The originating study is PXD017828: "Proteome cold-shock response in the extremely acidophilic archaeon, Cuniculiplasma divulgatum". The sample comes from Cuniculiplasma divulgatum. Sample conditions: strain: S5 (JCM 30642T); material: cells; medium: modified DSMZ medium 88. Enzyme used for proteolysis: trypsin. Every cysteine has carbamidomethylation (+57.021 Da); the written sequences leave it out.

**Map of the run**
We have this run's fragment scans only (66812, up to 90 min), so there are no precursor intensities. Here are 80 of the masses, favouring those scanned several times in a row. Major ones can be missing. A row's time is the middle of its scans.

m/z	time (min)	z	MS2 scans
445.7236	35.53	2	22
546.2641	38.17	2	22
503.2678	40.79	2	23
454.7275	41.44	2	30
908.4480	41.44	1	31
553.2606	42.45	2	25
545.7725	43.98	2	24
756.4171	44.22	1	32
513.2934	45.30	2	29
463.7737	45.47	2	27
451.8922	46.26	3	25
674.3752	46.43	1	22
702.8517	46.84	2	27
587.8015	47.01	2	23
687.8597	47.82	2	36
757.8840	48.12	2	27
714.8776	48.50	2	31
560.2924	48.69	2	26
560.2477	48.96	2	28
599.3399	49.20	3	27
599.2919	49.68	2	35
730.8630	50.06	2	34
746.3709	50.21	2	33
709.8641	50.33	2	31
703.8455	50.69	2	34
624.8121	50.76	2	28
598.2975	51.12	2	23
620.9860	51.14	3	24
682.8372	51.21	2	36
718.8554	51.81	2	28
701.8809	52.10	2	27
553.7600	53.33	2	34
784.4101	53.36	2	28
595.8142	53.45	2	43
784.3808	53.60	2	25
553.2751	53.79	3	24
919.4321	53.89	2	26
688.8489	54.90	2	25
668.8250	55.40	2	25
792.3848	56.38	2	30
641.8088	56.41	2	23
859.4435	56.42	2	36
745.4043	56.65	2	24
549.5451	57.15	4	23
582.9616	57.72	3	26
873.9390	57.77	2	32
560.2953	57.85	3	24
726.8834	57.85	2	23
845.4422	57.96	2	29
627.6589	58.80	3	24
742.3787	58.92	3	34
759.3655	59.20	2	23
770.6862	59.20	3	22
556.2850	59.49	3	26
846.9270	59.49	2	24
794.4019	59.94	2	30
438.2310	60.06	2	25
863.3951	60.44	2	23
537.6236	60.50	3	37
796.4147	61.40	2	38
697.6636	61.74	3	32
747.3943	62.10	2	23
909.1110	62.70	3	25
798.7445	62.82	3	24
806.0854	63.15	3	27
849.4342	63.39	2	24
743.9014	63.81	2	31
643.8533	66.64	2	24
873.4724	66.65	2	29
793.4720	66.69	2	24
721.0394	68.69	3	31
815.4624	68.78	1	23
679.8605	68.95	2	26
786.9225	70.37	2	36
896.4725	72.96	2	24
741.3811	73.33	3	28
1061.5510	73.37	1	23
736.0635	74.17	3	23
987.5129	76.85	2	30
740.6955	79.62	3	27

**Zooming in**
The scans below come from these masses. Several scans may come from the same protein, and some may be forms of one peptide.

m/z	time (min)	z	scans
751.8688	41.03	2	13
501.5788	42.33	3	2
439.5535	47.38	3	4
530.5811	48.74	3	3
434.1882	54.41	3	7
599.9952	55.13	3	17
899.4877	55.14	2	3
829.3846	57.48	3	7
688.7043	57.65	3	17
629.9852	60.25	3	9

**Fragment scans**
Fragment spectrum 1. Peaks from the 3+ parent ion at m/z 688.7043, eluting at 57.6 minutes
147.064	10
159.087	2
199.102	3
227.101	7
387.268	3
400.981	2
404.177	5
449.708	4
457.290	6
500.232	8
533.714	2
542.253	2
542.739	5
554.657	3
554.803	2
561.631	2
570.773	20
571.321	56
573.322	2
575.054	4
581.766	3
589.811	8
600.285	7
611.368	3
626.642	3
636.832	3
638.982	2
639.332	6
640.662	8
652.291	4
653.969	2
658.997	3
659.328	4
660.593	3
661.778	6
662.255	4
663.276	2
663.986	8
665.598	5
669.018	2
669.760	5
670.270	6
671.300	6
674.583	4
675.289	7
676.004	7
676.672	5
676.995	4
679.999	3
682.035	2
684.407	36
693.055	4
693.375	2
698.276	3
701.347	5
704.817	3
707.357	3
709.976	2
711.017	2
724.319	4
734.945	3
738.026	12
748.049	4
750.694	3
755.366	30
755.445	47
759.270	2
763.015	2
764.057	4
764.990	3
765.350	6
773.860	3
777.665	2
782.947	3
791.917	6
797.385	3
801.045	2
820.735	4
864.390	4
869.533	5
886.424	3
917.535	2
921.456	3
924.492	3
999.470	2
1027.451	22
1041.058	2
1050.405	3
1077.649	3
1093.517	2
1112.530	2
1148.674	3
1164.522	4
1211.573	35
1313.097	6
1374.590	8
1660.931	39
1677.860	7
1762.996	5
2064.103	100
Leading candidate: not identified

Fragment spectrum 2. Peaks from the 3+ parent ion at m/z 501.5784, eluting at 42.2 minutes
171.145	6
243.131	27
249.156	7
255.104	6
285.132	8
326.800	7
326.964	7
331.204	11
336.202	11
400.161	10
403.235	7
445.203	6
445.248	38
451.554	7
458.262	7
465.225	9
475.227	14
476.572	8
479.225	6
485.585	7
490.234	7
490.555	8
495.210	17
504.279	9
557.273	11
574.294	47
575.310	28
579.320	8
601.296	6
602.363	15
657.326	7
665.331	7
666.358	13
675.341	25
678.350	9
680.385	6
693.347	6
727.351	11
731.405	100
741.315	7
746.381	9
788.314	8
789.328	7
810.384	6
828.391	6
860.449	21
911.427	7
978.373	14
Leading candidate: VVHFDETTENGVR
Estimated confidence: confident
Marked peaks: 331.204 (y3), 445.248 (y4), 574.294 (y5), 675.341 (y6), 336.202 (b3), 727.351 (b6), 828.391 (b7), 465.225 (b8++), 557.273 (y5-NH3), 657.326 (y6-H2O), 810.384 (b7-H2O), 911.427 (b8-H2O), 400.161 (HFD internal)

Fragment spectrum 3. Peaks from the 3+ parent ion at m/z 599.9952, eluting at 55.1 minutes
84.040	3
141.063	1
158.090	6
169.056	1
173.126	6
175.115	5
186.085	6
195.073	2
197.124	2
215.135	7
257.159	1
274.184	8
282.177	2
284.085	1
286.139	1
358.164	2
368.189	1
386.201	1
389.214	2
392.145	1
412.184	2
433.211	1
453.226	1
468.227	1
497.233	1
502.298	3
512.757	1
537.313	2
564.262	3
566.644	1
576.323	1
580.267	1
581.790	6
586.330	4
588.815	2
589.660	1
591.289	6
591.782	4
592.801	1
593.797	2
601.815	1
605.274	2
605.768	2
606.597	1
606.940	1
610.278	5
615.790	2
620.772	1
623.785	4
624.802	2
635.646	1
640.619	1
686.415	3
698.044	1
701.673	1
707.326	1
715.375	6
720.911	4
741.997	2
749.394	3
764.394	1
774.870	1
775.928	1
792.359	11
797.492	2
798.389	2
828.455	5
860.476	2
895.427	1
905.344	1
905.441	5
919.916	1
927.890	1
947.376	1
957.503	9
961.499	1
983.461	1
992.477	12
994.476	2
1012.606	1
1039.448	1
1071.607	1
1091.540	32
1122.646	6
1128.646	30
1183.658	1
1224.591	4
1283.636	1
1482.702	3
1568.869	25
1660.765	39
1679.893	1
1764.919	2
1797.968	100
Leading candidate: TQQASVLIEIEGERPK
Estimated confidence: probable
Marked peaks: 586.330 (y5), 715.375 (y6), 828.455 (y7), 957.503 (y8), 1183.658 (y10), 720.911 (y13++), 1568.869 (y14), 775.928 (y14-H2O++), 1679.893 (y15-NH3), 412.184 (b4-NH3), 1797.968 (p)

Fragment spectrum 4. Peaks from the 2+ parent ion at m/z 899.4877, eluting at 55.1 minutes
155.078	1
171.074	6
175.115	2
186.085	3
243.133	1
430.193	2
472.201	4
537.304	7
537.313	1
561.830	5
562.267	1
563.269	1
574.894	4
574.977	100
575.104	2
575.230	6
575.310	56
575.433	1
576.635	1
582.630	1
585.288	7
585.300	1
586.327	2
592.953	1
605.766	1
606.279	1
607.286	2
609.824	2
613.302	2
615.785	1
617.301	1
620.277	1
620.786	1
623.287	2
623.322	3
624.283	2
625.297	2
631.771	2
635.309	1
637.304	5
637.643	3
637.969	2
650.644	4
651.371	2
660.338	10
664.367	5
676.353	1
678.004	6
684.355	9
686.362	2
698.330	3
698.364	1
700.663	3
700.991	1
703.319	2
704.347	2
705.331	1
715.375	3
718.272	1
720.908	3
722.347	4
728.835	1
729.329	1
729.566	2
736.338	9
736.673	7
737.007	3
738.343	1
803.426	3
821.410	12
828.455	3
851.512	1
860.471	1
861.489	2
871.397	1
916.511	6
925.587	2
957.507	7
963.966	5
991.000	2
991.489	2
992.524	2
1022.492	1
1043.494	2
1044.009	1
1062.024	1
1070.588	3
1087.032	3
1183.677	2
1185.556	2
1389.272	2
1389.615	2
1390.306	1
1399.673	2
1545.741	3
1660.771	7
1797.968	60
The same neutral mass as scan 3, at another charge and at about the same time. The peaks in common include scan 3's y5, y6, y7, y8, y10 and y13++.
Leading candidate: TQQASVLIEIEGERPK
Estimated confidence: probable
Marked peaks: 586.327 (y5), 715.375 (y6), 828.455 (y7), 957.507 (y8), 1070.588 (y9), 1183.677 (y10), 720.908 (y13++), 1797.968 (p)

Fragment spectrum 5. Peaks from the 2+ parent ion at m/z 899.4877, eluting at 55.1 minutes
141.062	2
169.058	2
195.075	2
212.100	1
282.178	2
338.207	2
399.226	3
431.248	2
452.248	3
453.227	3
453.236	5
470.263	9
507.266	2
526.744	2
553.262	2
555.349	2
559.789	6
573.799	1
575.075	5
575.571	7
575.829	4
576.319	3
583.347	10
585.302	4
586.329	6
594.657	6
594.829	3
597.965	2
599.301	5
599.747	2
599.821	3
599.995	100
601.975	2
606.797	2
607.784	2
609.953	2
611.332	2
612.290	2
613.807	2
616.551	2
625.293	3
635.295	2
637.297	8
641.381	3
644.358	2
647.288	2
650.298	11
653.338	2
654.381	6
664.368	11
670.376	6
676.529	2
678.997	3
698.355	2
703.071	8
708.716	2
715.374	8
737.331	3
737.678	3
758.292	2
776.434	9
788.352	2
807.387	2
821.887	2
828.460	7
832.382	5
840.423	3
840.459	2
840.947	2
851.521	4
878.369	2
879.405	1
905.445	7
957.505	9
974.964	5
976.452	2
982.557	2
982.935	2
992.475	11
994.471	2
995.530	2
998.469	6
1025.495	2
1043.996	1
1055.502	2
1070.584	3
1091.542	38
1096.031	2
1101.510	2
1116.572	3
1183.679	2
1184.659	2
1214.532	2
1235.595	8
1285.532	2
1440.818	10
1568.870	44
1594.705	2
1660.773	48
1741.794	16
The same precursor as scan 4 and at about the same time. Shared peaks include scan 4's y5, y6, y7, y8, y9 and y10.
Leading candidate: TQQASVLIEIEGERPK
Estimated confidence: confident
Marked peaks: 586.329 (y5), 715.374 (y6), 828.460 (y7), 957.505 (y8), 1070.584 (y9), 1183.679 (y10), 1440.818 (y13), 1568.870 (y14), 698.355 (y6-NH3), 776.434 (y14-NH3++), 840.459 (y15-NH3++), 212.100 (b2-H2O)

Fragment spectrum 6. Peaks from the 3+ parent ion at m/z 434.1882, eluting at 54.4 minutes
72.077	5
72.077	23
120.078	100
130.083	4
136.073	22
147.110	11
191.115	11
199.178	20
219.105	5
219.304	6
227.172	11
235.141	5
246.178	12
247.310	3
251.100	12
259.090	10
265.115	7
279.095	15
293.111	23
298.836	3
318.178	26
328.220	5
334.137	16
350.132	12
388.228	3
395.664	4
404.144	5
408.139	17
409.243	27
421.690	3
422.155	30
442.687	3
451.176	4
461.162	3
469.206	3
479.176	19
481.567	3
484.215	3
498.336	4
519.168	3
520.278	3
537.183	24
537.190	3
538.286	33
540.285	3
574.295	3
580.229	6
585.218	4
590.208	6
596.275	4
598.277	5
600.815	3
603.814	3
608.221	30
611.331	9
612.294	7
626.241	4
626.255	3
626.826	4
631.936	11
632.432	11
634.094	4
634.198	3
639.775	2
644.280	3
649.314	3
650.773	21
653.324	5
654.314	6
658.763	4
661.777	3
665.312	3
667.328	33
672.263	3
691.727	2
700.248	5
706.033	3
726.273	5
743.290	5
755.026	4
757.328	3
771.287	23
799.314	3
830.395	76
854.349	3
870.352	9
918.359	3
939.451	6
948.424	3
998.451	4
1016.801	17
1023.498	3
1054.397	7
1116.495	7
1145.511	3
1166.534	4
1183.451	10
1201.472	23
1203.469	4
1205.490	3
Leading candidate: no peptide assigned

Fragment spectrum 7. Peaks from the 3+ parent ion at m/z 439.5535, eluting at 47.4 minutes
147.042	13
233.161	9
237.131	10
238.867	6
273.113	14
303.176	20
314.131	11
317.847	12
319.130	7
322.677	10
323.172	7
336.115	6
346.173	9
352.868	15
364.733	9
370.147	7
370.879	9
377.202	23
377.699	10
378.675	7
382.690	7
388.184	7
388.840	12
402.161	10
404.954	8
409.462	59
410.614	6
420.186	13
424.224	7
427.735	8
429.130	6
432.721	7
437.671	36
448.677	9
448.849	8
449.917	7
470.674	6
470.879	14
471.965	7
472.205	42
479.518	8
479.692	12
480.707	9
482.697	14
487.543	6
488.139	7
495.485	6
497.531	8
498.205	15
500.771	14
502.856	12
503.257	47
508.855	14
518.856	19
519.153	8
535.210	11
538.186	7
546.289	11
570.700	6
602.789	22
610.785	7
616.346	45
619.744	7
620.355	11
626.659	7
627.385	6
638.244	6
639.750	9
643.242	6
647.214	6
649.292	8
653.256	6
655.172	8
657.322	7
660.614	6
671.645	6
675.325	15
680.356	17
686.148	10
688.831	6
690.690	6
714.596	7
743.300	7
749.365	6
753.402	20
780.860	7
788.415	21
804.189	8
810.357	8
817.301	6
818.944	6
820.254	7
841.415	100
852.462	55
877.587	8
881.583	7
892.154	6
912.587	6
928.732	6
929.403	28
Leading candidate: LYDHLEIEER
Estimated confidence: probable
Marked peaks: 546.289 (y4), 675.325 (y5), 788.415 (y6), 657.322 (y5-H2O)

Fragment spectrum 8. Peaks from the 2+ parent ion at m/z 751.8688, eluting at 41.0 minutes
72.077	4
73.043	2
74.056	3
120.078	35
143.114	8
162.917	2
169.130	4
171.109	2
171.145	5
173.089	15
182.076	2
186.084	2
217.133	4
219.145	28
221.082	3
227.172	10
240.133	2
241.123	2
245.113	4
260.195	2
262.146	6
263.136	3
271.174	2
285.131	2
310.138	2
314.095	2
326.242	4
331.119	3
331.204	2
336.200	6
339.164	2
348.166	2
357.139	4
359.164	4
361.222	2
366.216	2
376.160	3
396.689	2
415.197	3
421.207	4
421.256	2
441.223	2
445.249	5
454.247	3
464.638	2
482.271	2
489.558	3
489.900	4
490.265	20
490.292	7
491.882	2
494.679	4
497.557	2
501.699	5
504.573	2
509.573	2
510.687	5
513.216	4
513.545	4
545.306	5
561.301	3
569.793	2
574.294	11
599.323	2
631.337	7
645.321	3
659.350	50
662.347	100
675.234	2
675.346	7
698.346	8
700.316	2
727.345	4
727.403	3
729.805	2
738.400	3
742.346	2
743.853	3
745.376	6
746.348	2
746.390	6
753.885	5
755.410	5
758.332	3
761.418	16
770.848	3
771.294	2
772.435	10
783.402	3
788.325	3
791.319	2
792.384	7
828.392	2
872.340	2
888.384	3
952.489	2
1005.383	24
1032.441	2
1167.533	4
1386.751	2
Same neutral mass as scan 2, in a different charge state. The peaks in common include that scan's b3, b6, b7, y3, y4, y5 and y6.
Leading candidate: VVHFDETTENGVR
Estimated confidence: probable
Marked peaks: 331.204 (y3), 445.249 (y4), 574.294 (y5), 675.346 (y6), 1167.533 (y10), 336.200 (b3), 727.345 (b6), 828.392 (b7)

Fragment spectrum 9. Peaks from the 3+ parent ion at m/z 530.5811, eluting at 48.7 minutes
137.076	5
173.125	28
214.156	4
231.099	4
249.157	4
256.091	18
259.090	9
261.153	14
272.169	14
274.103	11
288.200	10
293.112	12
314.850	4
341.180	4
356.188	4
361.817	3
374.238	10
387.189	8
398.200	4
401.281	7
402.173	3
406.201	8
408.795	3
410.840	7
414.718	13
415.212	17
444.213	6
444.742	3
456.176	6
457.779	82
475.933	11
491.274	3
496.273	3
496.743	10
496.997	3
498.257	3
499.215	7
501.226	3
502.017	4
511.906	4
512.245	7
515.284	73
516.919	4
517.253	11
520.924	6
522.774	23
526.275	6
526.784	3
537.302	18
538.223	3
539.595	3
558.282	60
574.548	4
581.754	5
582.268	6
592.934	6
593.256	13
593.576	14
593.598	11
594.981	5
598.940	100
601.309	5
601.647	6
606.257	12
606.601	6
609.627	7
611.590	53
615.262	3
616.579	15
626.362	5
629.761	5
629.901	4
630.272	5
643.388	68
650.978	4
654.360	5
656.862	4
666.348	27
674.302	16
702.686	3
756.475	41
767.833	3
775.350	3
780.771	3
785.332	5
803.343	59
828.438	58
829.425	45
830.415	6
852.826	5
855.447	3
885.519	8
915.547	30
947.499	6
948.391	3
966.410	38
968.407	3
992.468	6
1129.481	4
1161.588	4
Leading candidate: FQHINDYIDGDPR
Estimated confidence: probable
Marked peaks: 272.169 (y2), 444.213 (y4), 526.275 (b4), 1129.481 (b9-NH3)

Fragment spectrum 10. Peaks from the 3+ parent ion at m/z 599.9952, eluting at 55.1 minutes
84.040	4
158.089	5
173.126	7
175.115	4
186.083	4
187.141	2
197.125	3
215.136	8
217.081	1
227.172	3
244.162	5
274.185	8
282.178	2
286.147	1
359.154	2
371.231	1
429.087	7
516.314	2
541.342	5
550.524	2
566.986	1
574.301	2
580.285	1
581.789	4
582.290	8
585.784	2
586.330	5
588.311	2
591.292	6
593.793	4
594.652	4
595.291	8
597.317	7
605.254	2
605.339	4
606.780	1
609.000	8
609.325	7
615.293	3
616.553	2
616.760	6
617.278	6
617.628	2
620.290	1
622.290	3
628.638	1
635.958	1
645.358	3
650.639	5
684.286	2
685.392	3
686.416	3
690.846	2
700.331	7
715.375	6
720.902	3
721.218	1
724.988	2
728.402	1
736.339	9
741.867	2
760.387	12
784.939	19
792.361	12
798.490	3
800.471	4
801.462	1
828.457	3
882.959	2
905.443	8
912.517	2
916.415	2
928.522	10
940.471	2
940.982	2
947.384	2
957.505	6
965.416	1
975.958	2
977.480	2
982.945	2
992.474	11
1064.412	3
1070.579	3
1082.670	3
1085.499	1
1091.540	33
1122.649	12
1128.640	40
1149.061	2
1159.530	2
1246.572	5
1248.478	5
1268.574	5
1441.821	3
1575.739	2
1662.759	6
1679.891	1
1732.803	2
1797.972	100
The same precursor as scan 3 and at about the same time. Shared peaks include scan 3's y5, y6, y7, y8 and y13++.
Leading candidate: TQQASVLIEIEGERPK
Estimated confidence: probable
Marked peaks: 244.162 (y2), 586.330 (y5), 715.375 (y6), 828.457 (y7), 957.505 (y8), 1070.579 (y9), 685.392 (y12++), 720.902 (y13++), 784.939 (y14++), 728.402 (b7), 940.471 (y8-NH3), 1679.891 (y15-NH3), 1797.972 (p)

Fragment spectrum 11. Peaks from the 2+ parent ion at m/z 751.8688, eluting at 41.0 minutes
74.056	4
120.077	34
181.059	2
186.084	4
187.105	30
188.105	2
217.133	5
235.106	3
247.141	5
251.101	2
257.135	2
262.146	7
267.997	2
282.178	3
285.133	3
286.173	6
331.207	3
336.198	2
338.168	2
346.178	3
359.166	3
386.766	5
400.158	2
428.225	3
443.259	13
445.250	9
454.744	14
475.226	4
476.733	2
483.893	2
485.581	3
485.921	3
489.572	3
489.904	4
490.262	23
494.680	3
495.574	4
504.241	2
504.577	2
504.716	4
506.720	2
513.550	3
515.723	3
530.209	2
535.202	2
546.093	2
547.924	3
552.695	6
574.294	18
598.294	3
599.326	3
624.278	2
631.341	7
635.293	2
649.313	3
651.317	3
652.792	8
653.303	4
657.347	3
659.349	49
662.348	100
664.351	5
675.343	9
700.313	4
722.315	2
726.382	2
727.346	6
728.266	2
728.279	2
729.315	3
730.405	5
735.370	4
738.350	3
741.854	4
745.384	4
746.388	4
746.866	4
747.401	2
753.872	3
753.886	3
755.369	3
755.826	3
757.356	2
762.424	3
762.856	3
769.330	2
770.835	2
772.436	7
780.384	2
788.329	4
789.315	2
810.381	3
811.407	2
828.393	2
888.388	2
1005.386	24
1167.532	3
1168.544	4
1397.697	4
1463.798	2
Same precursor as scan 8 and at about the same time. The peaks in common include that scan's b3, b6, b7, y3, y4, y5, y6 and y10.
Leading candidate: VVHFDETTENGVR
Estimated confidence: probable
Marked peaks: 331.207 (y3), 445.250 (y4), 574.294 (y5), 675.343 (y6), 1167.532 (y10), 652.792 (y11++), 336.198 (b3), 598.294 (b5), 727.346 (b6), 828.393 (b7), 428.225 (y4-NH3), 888.388 (y8-NH3), 810.381 (b7-H2O), 1168.544 (y10 13C)

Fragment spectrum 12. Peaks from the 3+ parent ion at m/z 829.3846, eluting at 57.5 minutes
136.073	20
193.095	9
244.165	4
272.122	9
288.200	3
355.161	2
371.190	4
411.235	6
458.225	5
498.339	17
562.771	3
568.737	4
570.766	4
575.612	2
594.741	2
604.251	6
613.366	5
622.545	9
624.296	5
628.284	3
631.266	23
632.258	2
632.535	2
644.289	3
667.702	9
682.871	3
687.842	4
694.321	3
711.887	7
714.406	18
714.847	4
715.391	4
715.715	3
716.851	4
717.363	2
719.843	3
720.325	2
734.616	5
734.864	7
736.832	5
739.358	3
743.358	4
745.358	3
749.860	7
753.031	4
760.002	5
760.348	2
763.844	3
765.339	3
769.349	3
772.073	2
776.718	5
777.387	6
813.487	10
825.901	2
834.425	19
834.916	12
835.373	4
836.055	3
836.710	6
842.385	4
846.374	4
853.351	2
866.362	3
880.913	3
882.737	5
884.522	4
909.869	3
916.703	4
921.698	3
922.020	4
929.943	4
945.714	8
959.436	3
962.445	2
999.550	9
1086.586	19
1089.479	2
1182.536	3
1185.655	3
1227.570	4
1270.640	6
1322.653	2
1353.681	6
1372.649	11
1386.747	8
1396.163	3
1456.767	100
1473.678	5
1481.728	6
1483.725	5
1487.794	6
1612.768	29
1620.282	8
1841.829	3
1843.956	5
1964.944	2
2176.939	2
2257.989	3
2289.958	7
Leading candidate: unidentified

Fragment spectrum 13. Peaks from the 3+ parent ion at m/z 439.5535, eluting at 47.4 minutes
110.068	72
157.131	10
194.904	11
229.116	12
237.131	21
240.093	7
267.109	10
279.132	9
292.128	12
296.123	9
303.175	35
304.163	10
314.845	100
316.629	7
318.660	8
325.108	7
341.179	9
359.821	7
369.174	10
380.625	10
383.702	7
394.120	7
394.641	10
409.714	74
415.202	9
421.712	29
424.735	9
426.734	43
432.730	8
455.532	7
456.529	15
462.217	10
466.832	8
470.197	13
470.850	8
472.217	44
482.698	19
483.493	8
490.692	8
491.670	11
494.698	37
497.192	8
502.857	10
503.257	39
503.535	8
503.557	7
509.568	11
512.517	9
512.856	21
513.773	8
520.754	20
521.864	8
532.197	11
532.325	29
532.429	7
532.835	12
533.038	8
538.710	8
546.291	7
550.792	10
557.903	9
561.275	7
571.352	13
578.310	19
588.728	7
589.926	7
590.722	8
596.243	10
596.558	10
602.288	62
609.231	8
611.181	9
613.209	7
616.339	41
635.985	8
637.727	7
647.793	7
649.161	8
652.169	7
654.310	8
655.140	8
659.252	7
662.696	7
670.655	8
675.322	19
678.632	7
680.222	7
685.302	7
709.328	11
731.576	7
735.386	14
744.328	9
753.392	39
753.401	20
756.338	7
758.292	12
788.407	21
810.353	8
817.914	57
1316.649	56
The same precursor as scan 7 and at about the same time. The peaks in common include scan 7's y4, y5 and y6.
Leading candidate: LYDHLEIEER
Estimated confidence: probable
Marked peaks: 304.163 (y2), 546.291 (y4), 675.322 (y5), 788.407 (y6), 520.754 (y8++), 602.288 (y9++), 415.202 (y3-H2O), 1316.649 (p), 110.068 (imm(H))

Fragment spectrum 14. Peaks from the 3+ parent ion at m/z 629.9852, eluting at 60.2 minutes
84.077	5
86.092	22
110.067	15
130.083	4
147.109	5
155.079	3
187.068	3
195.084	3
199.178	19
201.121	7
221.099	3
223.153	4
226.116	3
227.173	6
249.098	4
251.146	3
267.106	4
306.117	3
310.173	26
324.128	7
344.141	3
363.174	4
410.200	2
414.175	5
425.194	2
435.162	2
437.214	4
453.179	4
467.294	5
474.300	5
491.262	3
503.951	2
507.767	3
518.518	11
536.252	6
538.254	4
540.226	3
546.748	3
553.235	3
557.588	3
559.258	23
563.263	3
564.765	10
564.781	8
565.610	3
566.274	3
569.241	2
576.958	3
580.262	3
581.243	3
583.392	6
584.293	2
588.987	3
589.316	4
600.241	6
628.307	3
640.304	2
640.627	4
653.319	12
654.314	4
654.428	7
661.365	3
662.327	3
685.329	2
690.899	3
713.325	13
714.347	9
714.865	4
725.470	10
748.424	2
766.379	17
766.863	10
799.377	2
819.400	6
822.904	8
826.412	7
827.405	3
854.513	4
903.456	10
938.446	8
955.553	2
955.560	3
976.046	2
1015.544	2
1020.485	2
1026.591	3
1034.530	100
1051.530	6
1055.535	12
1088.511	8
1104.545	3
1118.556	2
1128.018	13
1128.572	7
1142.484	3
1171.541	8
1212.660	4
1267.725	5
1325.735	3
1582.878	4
Leading candidate: no reliable match

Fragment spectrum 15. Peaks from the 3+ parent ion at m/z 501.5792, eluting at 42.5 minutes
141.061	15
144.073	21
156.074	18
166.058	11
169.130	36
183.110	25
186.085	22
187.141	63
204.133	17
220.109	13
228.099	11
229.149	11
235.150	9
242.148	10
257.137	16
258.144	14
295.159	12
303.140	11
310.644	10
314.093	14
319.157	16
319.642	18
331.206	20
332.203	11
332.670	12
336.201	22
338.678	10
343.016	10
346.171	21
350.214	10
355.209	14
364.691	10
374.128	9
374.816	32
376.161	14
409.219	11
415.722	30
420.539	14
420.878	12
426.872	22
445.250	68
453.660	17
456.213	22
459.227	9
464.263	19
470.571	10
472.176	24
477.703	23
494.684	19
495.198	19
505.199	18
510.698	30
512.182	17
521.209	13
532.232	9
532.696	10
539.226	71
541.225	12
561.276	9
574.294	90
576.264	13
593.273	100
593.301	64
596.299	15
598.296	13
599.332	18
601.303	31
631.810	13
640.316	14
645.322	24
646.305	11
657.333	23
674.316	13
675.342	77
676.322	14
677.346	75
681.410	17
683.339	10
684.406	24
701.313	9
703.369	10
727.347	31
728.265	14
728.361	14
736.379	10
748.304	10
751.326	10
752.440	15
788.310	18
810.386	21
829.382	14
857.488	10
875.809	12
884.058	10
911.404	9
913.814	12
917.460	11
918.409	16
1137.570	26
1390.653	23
Same precursor as scan 2 and at about the same time. Shared peaks include that scan's b3, b6, y3, y4, y5 and y6.
Leading candidate: VVHFDETTENGVR
Estimated confidence: confident
Marked peaks: 331.206 (y3), 445.250 (y4), 574.294 (y5), 675.342 (y6), 336.201 (b3), 598.296 (b5), 727.347 (b6), 657.333 (y6-H2O), 810.386 (b7-H2O), 456.213 (b8-H2O++)

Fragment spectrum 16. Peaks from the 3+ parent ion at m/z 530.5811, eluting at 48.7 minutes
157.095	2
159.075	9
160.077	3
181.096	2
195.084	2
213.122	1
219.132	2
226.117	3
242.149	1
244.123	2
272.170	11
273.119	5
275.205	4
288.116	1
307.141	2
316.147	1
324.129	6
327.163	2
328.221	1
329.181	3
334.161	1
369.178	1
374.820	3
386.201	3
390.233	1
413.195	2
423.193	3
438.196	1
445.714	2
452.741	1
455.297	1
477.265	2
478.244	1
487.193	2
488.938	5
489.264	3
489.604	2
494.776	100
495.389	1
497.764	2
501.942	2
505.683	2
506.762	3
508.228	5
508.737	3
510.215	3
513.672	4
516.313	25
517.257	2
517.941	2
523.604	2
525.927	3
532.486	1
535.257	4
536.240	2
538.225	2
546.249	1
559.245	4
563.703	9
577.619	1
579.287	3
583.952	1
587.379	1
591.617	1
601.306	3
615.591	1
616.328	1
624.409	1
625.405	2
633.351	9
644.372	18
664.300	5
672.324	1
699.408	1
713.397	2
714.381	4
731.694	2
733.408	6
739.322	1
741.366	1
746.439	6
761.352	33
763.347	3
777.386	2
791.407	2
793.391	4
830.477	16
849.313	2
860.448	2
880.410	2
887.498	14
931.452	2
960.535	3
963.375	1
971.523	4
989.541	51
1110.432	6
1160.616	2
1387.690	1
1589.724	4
Leading candidate: FQHINDYIDGDPR
Estimated confidence: probable
Marked peaks: 272.170 (y2), 559.245 (y5), 672.324 (y6), 413.195 (b3), 369.178 (b6-H2O++), 1589.724 (p)

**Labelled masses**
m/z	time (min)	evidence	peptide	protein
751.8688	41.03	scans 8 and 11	VVHFDETTENGVR	Predicted metal-binding protein (A0A1N5WFV7)
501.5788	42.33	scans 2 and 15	VVHFDETTENGVR	Predicted metal-binding protein (A0A1N5WFV7)
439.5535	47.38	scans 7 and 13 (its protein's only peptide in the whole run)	LYDHLEIEER	O-methyltransferase (A0A1R4A752) (rests on one peptide)
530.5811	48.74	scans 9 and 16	FQHINDYIDGDPR	non-specific serine/threonine protein kinase (A0A1R4A8K2)
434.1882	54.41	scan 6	unknown	-
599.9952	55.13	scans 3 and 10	TQQASVLIEIEGERPK	Predicted metal-binding protein (A0A1N5WFV7)
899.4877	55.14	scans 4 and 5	TQQASVLIEIEGERPK	Predicted metal-binding protein (A0A1N5WFV7)
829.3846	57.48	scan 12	unknown	-
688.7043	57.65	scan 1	unknown	-
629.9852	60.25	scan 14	unknown	-

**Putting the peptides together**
- Scans 2, 3, 4, 5, 8, 10, 11 and 15: 2 peptides of Predicted metal-binding protein (CSP5_1806, A0A1N5WFV7). These scans cover residues 10-38 of its 206 residues.